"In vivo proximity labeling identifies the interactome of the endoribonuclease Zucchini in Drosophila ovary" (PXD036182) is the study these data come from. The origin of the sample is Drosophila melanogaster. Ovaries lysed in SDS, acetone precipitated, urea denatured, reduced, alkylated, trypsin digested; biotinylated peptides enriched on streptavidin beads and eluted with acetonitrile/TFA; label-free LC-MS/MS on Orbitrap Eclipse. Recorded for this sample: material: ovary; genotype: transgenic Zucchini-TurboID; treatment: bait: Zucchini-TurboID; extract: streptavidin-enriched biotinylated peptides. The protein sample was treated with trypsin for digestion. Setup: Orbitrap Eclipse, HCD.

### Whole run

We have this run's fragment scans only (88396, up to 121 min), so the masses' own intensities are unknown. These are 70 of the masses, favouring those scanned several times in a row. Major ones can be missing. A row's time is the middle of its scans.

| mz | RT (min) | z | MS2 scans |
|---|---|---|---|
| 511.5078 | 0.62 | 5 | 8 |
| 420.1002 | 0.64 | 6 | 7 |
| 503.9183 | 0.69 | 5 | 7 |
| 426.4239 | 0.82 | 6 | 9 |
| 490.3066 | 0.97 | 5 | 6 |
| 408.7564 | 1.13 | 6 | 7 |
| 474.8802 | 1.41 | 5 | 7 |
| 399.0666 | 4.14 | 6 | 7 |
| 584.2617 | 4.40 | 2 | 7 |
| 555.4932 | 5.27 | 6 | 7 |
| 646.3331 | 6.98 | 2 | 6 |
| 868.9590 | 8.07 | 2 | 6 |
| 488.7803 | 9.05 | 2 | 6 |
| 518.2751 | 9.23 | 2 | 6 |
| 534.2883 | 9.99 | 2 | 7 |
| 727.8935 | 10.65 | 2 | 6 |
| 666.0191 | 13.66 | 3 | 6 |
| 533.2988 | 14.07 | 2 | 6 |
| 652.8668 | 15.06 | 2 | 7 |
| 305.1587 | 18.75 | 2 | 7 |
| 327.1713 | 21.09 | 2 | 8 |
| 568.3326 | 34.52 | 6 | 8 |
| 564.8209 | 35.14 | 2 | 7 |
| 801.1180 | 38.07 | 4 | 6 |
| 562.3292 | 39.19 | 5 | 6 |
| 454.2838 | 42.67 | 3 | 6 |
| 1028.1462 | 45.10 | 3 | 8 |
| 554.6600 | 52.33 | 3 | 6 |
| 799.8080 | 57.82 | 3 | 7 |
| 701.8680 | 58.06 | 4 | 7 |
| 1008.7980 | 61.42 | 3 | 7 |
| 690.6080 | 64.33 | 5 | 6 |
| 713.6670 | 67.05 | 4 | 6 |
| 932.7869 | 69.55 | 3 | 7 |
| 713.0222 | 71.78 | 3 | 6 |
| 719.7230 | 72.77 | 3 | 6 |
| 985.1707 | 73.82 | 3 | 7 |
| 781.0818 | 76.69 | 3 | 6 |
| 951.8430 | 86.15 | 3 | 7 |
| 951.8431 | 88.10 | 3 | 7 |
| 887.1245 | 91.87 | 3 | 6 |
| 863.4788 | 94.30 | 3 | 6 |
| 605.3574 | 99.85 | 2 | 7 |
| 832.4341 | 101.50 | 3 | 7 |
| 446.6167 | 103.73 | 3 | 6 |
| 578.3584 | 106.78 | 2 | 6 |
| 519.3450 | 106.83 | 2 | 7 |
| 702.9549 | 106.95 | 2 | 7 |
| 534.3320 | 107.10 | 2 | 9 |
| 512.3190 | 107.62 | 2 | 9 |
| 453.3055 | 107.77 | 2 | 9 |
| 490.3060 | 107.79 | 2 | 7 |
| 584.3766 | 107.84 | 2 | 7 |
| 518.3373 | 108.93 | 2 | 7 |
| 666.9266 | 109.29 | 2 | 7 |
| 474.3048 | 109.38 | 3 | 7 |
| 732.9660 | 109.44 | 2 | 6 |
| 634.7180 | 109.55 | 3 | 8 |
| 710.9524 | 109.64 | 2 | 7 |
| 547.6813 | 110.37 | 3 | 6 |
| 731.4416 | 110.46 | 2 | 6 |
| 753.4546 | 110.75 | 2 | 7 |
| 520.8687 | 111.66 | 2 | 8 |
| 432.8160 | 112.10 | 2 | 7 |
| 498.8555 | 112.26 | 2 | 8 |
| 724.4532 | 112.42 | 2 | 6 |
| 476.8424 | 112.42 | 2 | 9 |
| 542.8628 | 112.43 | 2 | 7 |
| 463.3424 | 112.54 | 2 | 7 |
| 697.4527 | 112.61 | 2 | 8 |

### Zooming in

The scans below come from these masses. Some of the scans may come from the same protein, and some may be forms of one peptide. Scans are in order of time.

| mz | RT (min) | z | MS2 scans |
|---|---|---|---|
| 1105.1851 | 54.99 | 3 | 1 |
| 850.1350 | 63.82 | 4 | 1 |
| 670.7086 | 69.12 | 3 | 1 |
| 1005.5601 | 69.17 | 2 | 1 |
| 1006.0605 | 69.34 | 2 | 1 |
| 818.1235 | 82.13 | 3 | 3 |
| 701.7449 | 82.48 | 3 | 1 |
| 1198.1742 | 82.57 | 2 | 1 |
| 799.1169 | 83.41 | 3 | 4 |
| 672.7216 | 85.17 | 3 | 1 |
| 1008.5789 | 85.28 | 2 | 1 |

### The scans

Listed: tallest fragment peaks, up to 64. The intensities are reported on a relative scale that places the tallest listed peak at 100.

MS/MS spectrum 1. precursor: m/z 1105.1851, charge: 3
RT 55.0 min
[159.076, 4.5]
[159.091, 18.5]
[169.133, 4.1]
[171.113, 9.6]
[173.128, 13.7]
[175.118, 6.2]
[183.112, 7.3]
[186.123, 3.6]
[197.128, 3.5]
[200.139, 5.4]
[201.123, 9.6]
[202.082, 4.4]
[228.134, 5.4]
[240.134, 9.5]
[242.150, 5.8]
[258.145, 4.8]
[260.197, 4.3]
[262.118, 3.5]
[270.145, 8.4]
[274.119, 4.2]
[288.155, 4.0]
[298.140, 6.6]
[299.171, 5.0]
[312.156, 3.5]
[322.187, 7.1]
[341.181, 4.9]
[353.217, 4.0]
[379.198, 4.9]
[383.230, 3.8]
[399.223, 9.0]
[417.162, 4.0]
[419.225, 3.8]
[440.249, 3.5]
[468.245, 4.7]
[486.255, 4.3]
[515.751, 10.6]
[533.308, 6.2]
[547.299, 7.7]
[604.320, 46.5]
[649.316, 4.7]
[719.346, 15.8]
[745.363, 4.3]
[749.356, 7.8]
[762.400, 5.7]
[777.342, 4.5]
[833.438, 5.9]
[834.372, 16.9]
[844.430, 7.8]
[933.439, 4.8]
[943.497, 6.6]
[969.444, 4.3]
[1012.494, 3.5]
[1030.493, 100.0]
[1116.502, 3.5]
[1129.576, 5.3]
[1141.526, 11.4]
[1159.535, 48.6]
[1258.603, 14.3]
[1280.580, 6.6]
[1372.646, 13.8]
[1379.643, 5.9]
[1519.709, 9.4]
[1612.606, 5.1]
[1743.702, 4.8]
Top hit: not identified
Seems to contain ions of: LGLDSLYAGC[Carbamidomethyl]TEVTGEEFNVEPVDDGPGAFR (3+), giving 171.11 (b2); 175.12 (y1); 322.19 (y2); 399.22 (b4); 486.26 (b5); 547.30 (y5); 604.32 (y6); 719.35 (y7); 762.40 (b7); 833.44 (b8); 834.37 (y8); 933.44 (y9); 1030.49 (y10); 1159.54 (y11); 1258.60 (y12); 1280.58 (b12); 1372.65 (y13); 1379.64 (b13); 1519.71 (y14)

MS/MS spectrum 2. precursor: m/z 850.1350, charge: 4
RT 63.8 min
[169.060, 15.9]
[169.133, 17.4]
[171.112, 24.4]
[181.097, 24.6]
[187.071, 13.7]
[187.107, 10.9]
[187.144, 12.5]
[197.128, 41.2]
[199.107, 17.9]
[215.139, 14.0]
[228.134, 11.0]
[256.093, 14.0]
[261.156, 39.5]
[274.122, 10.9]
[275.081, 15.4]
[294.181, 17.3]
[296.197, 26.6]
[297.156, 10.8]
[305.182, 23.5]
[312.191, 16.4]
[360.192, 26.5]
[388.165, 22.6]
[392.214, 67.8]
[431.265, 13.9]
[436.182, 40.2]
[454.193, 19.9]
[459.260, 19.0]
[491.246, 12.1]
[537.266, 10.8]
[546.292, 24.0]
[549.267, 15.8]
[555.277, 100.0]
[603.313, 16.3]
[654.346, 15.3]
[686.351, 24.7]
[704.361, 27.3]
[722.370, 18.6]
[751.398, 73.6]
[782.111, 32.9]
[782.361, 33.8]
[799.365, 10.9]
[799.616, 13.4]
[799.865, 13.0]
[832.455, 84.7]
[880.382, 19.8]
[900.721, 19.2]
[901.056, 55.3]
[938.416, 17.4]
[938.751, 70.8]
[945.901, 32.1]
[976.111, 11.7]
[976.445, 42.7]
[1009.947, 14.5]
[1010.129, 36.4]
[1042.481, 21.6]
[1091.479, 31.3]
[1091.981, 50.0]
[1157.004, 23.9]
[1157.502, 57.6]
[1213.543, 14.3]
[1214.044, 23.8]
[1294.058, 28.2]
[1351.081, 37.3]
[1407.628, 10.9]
Top hit: EGSPTLLNC[Carbamidomethyl]LMYKMC[Carbamidomethyl]YYRFGQMYTEGGK
Chance of being right: 90%
Alternatives: nothing close
From: Dolichyl-diphosphooligosaccharide--protein glycosyltransferase subunit STT3A (CG1518-RA, B3DN57)
Marked peaks: 169.06 (b2-H2O); 187.07 (b2); 187.11 (y2-NH3); 256.09 (b3-H2O); 261.16 (y3); 454.19 (b5-H2O); 491.25 (y5); 880.38 (y14 2+); 900.72 (y21 3+); 901.06 (y21 3+ iso1); 938.42 (y22 3+); 945.90 (y15 2+); 976.11 (y23 3+); 1009.95 (y16 2+); 1091.48 (y17 2+); 1091.98 (y17 2+ iso1); 1157.00 (y18 2+); 1157.50 (y18 2+ iso1); 1213.54 (y19 2+); 1214.04 (y19 2+ iso1)

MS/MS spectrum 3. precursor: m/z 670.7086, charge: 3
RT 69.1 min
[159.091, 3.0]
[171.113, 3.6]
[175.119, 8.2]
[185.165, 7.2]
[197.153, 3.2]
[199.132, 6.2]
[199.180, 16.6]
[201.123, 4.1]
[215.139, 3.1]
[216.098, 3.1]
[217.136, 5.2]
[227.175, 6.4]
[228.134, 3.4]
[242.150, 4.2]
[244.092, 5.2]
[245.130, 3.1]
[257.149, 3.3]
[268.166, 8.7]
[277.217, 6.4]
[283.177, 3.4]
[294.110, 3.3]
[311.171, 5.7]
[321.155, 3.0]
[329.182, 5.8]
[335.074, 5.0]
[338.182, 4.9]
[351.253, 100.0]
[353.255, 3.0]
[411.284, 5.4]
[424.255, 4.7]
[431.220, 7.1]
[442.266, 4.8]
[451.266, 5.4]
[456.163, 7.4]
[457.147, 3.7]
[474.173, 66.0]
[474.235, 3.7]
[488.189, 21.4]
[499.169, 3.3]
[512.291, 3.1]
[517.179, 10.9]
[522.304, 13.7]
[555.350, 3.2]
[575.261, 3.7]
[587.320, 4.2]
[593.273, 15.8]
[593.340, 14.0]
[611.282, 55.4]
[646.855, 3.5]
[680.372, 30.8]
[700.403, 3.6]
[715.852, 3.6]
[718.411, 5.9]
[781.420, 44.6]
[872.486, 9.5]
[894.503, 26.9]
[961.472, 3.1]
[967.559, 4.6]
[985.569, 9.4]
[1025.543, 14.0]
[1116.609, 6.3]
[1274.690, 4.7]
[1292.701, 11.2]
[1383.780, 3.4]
Top hit: IIGGTIYPGLMLTSAALYR
Chance of being right: 99%
Alternatives: nothing close
From: Dolichyl-diphosphooligosaccharide--protein glycosyltransferase subunit STT3A (CG1518-RA, B3DN57)
Marked peaks: 175.12 (y1); 199.18 (a2); 216.10 (GGT internal); 227.18 (b2); 228.13 (IGG internal); 268.17 (PGL internal); 321.16 (y2-NH3); 329.18 (IGGT internal); 338.18 (y2); 424.26 (b5-H2O); 442.27 (b5); 451.27 (y3); 512.29 (PGLML internal); 522.30 (y4); 555.35 (b6); 593.34 (y5); 646.86 (y12 2+); 680.37 (y6); 700.40 (b7-H2O); 718.41 (b7); 781.42 (y7); 872.49 (b9); 894.50 (y8); 967.56 (b10-H2O); 985.57 (b10); 1025.54 (y9); 1116.61 (b11); 1274.69 (y12-H2O); 1292.70 (y12)

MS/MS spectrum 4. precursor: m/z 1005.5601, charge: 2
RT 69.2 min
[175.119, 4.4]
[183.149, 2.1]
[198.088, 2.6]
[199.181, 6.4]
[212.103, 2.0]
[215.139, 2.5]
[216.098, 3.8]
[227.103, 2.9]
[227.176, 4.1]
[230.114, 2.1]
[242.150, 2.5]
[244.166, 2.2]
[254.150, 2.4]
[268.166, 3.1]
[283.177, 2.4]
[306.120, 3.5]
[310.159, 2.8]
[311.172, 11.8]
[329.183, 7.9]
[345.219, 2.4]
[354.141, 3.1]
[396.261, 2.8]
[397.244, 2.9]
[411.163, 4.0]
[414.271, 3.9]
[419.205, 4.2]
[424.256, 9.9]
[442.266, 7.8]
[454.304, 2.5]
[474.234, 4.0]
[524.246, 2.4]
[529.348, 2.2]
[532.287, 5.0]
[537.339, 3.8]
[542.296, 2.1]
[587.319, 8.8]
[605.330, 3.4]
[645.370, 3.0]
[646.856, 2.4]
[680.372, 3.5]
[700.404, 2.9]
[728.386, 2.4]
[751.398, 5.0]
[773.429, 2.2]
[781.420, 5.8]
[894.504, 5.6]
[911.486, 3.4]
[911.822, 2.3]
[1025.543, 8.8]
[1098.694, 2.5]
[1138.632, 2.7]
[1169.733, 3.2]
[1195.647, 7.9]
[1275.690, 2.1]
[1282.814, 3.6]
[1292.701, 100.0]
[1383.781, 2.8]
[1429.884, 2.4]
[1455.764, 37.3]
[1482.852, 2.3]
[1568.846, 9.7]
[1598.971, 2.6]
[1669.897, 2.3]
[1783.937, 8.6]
Same neutral mass as scan 3, at another charge and at about the same time. Recurring here: scan 3's b5, y1, y6, y7, y8, y9, y12 and y12 2+.
Top hit: IIGGTIYPGLMLTSAALYR
Chance of being right: 99%
Alternatives: nothing close
From: Dolichyl-diphosphooligosaccharide--protein glycosyltransferase subunit STT3A (CG1518-RA, B3DN57)
Marked peaks: 175.12 (y1); 198.09 (GGT-H2O internal); 199.18 (a2); 212.10 (SAA-H2O internal); 215.14 (TI internal); 216.10 (GGT internal); 227.18 (b2); 230.11 (SAA internal); 268.17 (PGL internal); 329.18 (IGGT internal); 414.27 (a5); 424.26 (b5-H2O); 442.27 (b5); 537.34 (b6-H2O); 646.86 (y12 2+); 680.37 (y6); 700.40 (b7-H2O); 728.39 (y13 2+); 781.42 (y7); 894.50 (y8); 1025.54 (y9); 1138.63 (y10); 1195.65 (y11); 1292.70 (y12); 1455.76 (y13); 1568.85 (y14); 1669.90 (y15); 1783.94 (y17)

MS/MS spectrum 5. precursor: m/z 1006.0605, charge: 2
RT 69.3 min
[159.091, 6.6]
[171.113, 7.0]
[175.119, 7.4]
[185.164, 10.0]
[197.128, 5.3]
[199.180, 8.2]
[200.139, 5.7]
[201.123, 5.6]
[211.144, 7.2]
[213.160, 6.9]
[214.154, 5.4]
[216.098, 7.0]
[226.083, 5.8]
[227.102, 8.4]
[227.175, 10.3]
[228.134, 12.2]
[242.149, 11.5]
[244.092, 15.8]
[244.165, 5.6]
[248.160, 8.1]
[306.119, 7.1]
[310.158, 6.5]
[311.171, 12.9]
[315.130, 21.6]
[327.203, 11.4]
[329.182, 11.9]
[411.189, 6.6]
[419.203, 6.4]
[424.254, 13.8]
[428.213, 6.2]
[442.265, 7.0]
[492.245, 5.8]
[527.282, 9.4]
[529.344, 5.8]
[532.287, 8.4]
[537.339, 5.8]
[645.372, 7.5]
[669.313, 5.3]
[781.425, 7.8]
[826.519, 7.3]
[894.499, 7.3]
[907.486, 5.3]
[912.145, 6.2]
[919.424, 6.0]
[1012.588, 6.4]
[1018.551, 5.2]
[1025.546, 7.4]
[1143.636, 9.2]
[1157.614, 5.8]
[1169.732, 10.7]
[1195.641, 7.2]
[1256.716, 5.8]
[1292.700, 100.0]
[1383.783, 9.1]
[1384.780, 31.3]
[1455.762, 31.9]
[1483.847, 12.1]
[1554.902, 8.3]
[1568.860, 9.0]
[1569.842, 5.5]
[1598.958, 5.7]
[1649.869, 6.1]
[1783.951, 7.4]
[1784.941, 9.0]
Top hit: IIGGTIYPGLMLTSAALYR at M+1
Chance of being right: 99%
Alternatives: nothing close
From: Dolichyl-diphosphooligosaccharide--protein glycosyltransferase subunit STT3A (CG1518-RA, B3DN57)
Marked peaks: 175.12 (y1); 199.18 (a2); 216.10 (GGT internal); 227.18 (b2); 228.13 (IGG internal); 329.18 (IGGT internal); 424.25 (b5-H2O); 442.27 (b5); 537.34 (b6-H2O); 781.43 (y7); 894.50 (y8); 1025.55 (y9); 1195.64 (y11); 1292.70 (y12); 1455.76 (y13); 1568.86 (y14); 1783.95 (y17); 1784.94 (y17 iso1)

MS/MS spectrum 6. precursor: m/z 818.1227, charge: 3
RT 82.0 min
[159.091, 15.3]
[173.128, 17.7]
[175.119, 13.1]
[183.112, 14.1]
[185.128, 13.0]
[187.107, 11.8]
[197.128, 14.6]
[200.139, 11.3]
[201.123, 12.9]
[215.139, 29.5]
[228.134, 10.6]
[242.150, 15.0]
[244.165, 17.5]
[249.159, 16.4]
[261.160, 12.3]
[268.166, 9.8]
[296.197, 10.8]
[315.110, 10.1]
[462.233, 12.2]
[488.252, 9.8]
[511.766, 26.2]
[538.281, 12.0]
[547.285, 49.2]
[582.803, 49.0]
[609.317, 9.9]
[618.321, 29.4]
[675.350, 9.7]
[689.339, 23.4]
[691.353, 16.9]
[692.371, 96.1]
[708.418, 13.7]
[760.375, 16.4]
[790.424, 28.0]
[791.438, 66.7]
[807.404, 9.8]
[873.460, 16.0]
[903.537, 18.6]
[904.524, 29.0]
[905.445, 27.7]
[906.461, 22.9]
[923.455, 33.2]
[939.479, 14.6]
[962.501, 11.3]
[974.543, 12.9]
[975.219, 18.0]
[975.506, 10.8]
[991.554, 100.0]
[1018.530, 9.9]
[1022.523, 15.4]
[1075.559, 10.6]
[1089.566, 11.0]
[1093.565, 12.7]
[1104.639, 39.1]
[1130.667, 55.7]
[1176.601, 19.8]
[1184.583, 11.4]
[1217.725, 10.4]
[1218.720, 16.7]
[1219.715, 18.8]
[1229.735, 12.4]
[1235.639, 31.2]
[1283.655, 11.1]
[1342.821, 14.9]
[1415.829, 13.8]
Top hit: EIH[Carbamidomethyl]STGAGLVAAALISIVPGYISR
Chance of being right: 30%
Alternatives: nothing close
From: Dolichyl-diphosphooligosaccharide--protein glycosyltransferase subunit STT3A (CG1518-RA, B3DN57), if the peptide is right
Marked peaks: 173.13 (IS-CO internal); 175.12 (y1); 183.11 (IS-H2O internal); 185.13 (AL internal); 197.13 (VP internal); 201.12 (IS internal); 215.14 (a2); 242.15 (AGL internal); 462.23 (b9 2+); 511.77 (b10 2+); 538.28 (b11-H2O 2+); 547.29 (b11 2+); 582.80 (b12 2+); 609.32 (b13-H2O 2+); 618.32 (b13 2+); 675.35 (y6-NH3); 692.37 (y6); 791.44 (y7); 904.52 (y8); 905.45 (b9-H2O); 923.46 (b9); 991.55 (y9); 1022.52 (b10); 1075.56 (b11-H2O); 1093.57 (b11); 1104.64 (y10); 1217.73 (y11); 1235.64 (b13)

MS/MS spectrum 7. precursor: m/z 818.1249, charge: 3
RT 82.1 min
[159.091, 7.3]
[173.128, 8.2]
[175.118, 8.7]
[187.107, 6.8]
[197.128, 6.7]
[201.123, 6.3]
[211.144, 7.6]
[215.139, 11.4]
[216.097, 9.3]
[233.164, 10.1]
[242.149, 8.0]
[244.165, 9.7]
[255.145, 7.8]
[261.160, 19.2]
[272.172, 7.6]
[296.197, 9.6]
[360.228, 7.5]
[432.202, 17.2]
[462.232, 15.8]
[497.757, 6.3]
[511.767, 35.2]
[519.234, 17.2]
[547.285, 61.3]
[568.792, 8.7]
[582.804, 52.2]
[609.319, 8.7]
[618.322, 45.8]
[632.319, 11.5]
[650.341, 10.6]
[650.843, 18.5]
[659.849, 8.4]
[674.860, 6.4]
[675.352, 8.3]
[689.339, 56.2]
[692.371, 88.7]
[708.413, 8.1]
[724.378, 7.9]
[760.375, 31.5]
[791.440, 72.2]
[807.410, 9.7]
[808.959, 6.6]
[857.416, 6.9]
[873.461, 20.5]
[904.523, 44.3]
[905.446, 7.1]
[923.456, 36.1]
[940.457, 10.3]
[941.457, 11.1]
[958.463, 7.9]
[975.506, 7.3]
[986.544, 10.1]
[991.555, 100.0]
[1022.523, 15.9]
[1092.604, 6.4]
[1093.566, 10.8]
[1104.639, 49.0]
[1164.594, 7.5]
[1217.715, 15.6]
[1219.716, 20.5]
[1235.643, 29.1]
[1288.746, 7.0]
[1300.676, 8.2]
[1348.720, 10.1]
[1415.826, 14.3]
Top hit: unidentified

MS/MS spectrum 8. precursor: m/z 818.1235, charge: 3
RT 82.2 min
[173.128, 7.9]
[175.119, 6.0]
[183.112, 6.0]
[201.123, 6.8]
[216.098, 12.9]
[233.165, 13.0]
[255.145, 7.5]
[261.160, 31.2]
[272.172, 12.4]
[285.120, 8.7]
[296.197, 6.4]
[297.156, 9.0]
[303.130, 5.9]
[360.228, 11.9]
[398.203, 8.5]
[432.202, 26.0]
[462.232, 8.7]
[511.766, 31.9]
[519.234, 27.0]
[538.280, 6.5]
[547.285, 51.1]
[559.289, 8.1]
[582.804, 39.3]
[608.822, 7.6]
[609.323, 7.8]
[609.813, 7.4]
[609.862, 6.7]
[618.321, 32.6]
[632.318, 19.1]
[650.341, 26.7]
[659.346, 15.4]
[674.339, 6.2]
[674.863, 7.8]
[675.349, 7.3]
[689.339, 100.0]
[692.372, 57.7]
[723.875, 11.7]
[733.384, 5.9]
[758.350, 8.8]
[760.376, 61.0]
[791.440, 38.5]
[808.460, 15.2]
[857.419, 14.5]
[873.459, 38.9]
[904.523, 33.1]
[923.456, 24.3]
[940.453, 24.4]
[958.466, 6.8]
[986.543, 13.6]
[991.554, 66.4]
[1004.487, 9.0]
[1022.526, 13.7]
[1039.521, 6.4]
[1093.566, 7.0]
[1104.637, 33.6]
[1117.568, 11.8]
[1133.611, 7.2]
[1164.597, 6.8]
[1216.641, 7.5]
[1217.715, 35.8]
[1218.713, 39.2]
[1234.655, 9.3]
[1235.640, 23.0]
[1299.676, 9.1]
Top hit: no confident match

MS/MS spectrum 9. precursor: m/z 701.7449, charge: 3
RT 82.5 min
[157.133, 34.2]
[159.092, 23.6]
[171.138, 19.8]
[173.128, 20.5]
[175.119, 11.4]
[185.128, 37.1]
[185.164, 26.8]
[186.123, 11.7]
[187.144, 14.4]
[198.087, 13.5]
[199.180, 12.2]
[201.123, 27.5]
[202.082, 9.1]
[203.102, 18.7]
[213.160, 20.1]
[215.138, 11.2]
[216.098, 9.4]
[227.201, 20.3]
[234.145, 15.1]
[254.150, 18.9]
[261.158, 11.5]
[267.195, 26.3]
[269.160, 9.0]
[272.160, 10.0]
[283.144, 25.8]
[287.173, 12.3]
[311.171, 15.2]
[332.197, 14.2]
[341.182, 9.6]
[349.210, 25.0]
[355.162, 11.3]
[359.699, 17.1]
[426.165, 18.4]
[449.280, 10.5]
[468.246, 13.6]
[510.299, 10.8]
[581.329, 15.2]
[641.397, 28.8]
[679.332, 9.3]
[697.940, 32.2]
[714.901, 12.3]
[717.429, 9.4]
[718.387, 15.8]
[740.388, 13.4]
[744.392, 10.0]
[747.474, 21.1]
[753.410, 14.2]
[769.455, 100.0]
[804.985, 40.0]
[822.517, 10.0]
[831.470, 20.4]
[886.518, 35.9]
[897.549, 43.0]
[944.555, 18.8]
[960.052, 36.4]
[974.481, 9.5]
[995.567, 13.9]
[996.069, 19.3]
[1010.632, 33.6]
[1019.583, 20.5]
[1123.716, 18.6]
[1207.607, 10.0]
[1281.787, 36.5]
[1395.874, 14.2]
Top hit: LAFYDVLGTLIKPSTLVPR
Chance of being right: 99%
Alternatives: nothing close
From: Suppressor of variegation 2-10, isoform I (Su(var)2-10, A1Z7P5)
Marked peaks: 157.13 (a2); 175.12 (y1); 185.13 (b2); 185.16 (VL-CO internal); 186.12 (y3 2+); 187.14 (TL-CO internal); 213.16 (VL internal); 215.14 (TL internal); 254.15 (LGT-H2O internal); 272.16 (LGT internal); 332.20 (b3); 426.17 (FYD internal); 449.28 (y8 2+); 641.40 (y12 2+); 697.94 (y13 2+); 747.47 (y14 2+); 769.46 (y7); 804.99 (y15 2+); 886.52 (y16 2+); 897.55 (y8); 960.05 (y17 2+); 995.57 (y18 2+); 996.07 (y18 2+ iso1); 1010.63 (y9); 1123.72 (y10); 1281.79 (y12)

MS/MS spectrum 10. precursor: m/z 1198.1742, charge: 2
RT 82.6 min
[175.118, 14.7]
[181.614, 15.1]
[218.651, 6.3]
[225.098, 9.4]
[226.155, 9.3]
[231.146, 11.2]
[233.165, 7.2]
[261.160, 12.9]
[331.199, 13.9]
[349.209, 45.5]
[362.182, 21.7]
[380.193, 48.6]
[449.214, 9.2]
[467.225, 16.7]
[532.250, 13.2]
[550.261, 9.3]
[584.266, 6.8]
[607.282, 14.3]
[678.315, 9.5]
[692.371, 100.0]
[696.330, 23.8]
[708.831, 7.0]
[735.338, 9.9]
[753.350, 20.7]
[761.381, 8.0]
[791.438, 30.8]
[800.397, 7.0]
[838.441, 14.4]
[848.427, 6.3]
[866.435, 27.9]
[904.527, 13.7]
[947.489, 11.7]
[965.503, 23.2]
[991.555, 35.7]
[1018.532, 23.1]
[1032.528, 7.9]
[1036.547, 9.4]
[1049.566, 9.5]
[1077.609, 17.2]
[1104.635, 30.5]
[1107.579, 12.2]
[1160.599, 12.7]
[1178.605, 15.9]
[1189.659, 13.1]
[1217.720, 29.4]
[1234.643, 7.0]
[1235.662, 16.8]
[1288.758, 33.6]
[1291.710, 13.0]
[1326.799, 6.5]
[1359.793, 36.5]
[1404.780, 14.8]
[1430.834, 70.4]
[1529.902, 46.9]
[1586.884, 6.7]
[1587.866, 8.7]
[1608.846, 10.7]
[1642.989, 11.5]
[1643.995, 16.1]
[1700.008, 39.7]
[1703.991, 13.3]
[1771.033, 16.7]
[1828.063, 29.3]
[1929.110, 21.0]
Top hit: EIHSTGAGLVAAALISIVPGYISR
Chance of being right: 99%
Alternatives: nothing close
From: Dolichyl-diphosphooligosaccharide--protein glycosyltransferase subunit STT3A (CG1518-RA, B3DN57)
Marked peaks: 175.12 (y1); 225.10 (HS internal); 362.18 (b3-H2O); 380.19 (b3); 449.21 (b4-H2O); 467.23 (b4); 550.26 (b5-H2O); 607.28 (b6-H2O); 678.32 (b7-H2O); 692.37 (y6); 696.33 (b7); 735.34 (b8-H2O); 753.35 (b8); 791.44 (y7); 838.44 (a9); 848.43 (b9-H2O); 866.44 (b9); 904.53 (y8); 947.49 (b10-H2O); 965.50 (b10); 991.56 (y9); 1018.53 (b11-H2O); 1036.55 (b11); 1104.64 (y10); 1107.58 (b12); 1160.60 (b13-H2O); 1178.61 (b13); 1189.66 (parent-NH3 2+); 1217.72 (y11); 1288.76 (y12); 1291.71 (b14); 1359.79 (y13); 1404.78 (b15); 1430.83 (y14); 1529.90 (y15); 1586.88 (b17-H2O); 1642.99 (y16); 1644.00 (y16 iso1); 1700.01 (y17); 1771.03 (y18); 1828.06 (y19); 1929.11 (y20)

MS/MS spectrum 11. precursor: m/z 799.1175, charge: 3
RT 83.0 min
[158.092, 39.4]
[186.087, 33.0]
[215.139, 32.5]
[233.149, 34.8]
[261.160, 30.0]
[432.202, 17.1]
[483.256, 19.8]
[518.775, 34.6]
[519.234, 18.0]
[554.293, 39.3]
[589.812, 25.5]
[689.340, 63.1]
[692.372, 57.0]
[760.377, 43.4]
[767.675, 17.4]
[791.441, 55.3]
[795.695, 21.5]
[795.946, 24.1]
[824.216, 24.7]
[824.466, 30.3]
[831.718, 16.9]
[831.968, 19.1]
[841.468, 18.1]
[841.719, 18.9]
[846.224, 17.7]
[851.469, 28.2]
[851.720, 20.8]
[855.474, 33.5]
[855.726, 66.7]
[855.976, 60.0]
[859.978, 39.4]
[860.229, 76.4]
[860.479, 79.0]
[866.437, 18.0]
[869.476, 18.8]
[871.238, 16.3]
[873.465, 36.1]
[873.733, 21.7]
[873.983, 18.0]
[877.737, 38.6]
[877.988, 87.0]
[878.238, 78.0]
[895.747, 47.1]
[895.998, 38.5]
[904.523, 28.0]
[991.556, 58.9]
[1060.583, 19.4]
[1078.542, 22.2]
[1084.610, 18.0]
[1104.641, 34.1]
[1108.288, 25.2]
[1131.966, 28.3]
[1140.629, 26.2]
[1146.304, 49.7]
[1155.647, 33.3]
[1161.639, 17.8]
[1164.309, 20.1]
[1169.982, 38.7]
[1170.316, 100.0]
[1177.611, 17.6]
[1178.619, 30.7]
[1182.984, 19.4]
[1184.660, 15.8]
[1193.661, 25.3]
The same neutral mass as scan 10, at another charge and at about the same time. Shared peaks include scan 10's b9, b13, y6, y7, y8, y9 and y10.
Top hit: EIHSTGAGLVAAALISIVPGYISR
Chance of being right: 90%
Alternatives: nothing close
From: Dolichyl-diphosphooligosaccharide--protein glycosyltransferase subunit STT3A (CG1518-RA, B3DN57)
Marked peaks: 158.09 (y1-NH3); 186.09 (GAG internal); 215.14 (a2); 483.26 (b10 2+); 518.78 (b11 2+); 554.29 (b12 2+); 589.81 (b13 2+); 692.37 (y6); 791.44 (y7); 866.44 (b9); 904.52 (y8); 991.56 (y9); 1104.64 (y10); 1178.62 (b13)
Likely interfering peptide: IFVPKDSC[Carbamidomethyl]LVTFLLAGISC[Carbamidomethyl]PR (3+), giving 261.16 (b2); 432.20 (y3); 519.23 (y4); 689.34 (y6); 760.38 (y7); 873.47 (y8)

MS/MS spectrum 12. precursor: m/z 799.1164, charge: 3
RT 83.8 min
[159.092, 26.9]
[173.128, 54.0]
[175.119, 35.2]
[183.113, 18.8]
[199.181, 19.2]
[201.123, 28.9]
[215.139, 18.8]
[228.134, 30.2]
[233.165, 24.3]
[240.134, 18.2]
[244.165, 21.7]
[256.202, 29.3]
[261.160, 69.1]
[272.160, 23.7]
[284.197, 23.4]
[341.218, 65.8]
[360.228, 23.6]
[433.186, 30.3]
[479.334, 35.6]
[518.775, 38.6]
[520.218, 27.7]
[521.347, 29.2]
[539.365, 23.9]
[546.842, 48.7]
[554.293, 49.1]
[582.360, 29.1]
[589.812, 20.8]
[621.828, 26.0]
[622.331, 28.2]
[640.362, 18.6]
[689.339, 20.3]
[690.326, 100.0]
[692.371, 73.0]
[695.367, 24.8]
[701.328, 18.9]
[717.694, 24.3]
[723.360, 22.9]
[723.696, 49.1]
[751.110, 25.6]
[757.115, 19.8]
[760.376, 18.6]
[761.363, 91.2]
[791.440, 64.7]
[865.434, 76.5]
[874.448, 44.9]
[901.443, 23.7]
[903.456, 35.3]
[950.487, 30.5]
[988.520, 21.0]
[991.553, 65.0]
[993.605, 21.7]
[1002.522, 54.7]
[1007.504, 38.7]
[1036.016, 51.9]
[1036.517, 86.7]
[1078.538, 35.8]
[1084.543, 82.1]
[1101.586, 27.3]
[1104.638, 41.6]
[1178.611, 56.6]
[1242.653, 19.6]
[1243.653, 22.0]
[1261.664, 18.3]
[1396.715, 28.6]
Same precursor as scan 11. Shared peaks include scan 11's b11 2+, b12 2+, b13, b13 2+, y6, y7, y9 and y10.
Top hit: EIHSTGAGLVAAALISIVPGYISR
Chance of being right: 90%
Alternatives: nothing close
From: Dolichyl-diphosphooligosaccharide--protein glycosyltransferase subunit STT3A (CG1518-RA, B3DN57)
Marked peaks: 175.12 (y1); 215.14 (a2); 518.78 (b11 2+); 554.29 (b12 2+); 589.81 (b13 2+); 692.37 (y6); 791.44 (y7); 991.55 (y9); 1104.64 (y10); 1178.61 (b13)

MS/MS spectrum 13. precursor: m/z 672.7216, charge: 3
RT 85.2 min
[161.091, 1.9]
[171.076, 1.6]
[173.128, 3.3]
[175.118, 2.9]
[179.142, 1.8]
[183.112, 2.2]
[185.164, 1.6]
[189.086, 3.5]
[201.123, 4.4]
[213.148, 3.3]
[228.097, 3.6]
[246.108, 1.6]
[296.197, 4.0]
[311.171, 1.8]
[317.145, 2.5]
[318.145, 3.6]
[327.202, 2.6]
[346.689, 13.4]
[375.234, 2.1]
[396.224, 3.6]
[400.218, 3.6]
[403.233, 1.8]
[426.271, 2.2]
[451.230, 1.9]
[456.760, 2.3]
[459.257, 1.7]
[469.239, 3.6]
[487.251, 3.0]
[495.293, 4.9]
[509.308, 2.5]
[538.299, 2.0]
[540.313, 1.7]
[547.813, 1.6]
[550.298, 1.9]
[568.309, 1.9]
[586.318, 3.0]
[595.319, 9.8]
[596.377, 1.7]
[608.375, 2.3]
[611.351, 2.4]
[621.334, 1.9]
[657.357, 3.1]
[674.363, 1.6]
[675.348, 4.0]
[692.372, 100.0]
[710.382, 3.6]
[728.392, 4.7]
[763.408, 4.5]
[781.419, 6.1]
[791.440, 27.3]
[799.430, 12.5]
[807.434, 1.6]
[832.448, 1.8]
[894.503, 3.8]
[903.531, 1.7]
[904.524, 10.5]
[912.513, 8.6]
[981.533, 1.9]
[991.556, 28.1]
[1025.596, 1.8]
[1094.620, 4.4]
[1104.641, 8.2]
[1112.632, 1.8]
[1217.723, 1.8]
Against scan 12, this peptide measures about 379.18 Da lighter. Shared peaks include scan 12's y1, y6, y7, y9 and y10. Moved by the same mass: scan 12's b13 to 799.43 (b10 here).
Top hit: STGAGLVAAALISIVPGYISR
Chance of being right: 99%
Alternatives: nothing close
From: Dolichyl-diphosphooligosaccharide--protein glycosyltransferase subunit STT3A (CG1518-RA, B3DN57)
Marked peaks: 161.09 (a2); 171.08 (b2-H2O); 173.13 (IS-CO internal); 175.12 (y1); 183.11 (IS-H2O internal); 189.09 (b2); 201.12 (IS internal); 228.10 (b3-H2O); 246.11 (b3); 317.15 (b4); 318.15 (PGY internal); 327.20 (AAAL internal); 346.69 (y6 2+); 375.23 (y3); 396.22 (y7 2+); 459.26 (a6); 469.24 (b6-H2O); 487.25 (b6); 538.30 (y4); 568.31 (b7-H2O); 586.32 (b7); 595.32 (y5); 657.36 (b8); 674.36 (y6-H2O); 675.35 (y6-NH3); 692.37 (y6); 710.38 (b9-H2O); 728.39 (b9); 781.42 (b10-H2O); 791.44 (y7); 799.43 (b10); 894.50 (b11-H2O); 904.52 (y8); 912.51 (b11); 991.56 (y9); 1025.60 (b12); 1094.62 (b13-H2O); 1104.64 (y10); 1112.63 (b13); 1217.72 (y11)

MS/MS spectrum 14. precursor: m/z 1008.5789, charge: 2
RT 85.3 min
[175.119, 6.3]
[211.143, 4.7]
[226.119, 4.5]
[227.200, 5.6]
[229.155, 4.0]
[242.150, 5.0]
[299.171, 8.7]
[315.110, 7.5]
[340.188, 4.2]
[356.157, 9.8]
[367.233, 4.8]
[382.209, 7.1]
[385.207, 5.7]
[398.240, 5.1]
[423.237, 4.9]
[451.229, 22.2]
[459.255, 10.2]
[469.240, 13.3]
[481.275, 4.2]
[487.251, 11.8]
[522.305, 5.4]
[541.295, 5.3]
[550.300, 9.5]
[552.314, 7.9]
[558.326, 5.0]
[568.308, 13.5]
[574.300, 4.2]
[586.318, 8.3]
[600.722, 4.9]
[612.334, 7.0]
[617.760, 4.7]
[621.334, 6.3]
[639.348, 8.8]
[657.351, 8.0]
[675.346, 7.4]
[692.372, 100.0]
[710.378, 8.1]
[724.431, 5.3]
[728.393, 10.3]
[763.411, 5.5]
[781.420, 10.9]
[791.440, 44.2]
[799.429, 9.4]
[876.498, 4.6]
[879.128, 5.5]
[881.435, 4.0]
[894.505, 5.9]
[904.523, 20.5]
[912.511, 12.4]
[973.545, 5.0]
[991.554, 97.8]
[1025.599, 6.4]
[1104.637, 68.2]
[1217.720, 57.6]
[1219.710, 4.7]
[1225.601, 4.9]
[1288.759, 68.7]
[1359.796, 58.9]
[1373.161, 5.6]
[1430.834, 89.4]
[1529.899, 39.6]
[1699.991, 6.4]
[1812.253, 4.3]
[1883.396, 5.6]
Same neutral mass as scan 13, in a different charge state and at about the same time. Shared peaks include that scan's b12, y1, y6, y7, y8, y9, y10 and y11.
Top hit: STGAGLVAAALISIVPGYISR
Chance of being right: 99%
Alternatives: nothing close
From: Dolichyl-diphosphooligosaccharide--protein glycosyltransferase subunit STT3A (CG1518-RA, B3DN57)
Marked peaks: 175.12 (y1); 242.15 (AGL internal); 299.17 (GAGL internal); 356.16 (b5-H2O); 367.23 (IVPG internal); 459.26 (a6); 469.24 (b6-H2O); 487.25 (b6); 558.33 (a7); 568.31 (b7-H2O); 586.32 (b7); 639.35 (b8-H2O); 657.35 (b8); 675.35 (y6-NH3); 692.37 (y6); 710.38 (b9-H2O); 728.39 (b9); 781.42 (b10-H2O); 791.44 (y7); 799.43 (b10); 894.51 (b11-H2O); 904.52 (y8); 912.51 (b11); 973.55 (y9-H2O); 991.55 (y9); 1025.60 (b12); 1104.64 (y10); 1217.72 (y11); 1288.76 (y12); 1359.80 (y13); 1430.83 (y14); 1529.90 (y15)

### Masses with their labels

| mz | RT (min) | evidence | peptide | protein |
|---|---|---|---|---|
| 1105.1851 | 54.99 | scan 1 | unknown | - |
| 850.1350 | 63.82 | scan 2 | EGSPTLLNC[Carbamidomethyl]LMYKMC[Carbamidomethyl]YYRFGQMYTEGGK | Dolichyl-diphosphooligosaccharide--protein glycosyltransferase subunit STT3A (B3DN57) |
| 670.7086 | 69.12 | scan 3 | IIGGTIYPGLMLTSAALYR | Dolichyl-diphosphooligosaccharide--protein glycosyltransferase subunit STT3A (B3DN57) |
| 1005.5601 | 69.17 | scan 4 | IIGGTIYPGLMLTSAALYR | Dolichyl-diphosphooligosaccharide--protein glycosyltransferase subunit STT3A (B3DN57) |
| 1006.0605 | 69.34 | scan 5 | IIGGTIYPGLMLTSAALYR at M+1 | Dolichyl-diphosphooligosaccharide--protein glycosyltransferase subunit STT3A (B3DN57) |
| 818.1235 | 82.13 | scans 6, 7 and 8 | EIH[Carbamidomethyl]STGAGLVAAALISIVPGYISR (only a guess) | Dolichyl-diphosphooligosaccharide--protein glycosyltransferase subunit STT3A (B3DN57), if the peptide is right |
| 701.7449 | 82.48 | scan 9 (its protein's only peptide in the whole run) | LAFYDVLGTLIKPSTLVPR | Su(var)2-10 (rests on one peptide) |
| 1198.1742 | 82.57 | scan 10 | EIHSTGAGLVAAALISIVPGYISR | Dolichyl-diphosphooligosaccharide--protein glycosyltransferase subunit STT3A (B3DN57) |
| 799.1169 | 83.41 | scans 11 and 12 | EIHSTGAGLVAAALISIVPGYISR | Dolichyl-diphosphooligosaccharide--protein glycosyltransferase subunit STT3A (B3DN57) |
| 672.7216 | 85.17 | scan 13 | STGAGLVAAALISIVPGYISR | Dolichyl-diphosphooligosaccharide--protein glycosyltransferase subunit STT3A (B3DN57) |
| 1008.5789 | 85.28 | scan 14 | STGAGLVAAALISIVPGYISR | Dolichyl-diphosphooligosaccharide--protein glycosyltransferase subunit STT3A (B3DN57) |

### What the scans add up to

- Scans 2, 3, 4, 5, 10, 11, 12, 13 and 14: 4 peptides of Dolichyl-diphosphooligosaccharide--protein glycosyltransferase subunit STT3A (CG1518-RA, B3DN57). These scans cover residues 95-113, 149-172 and 648-675 of its 721 residues. Scan 6 may belong here too.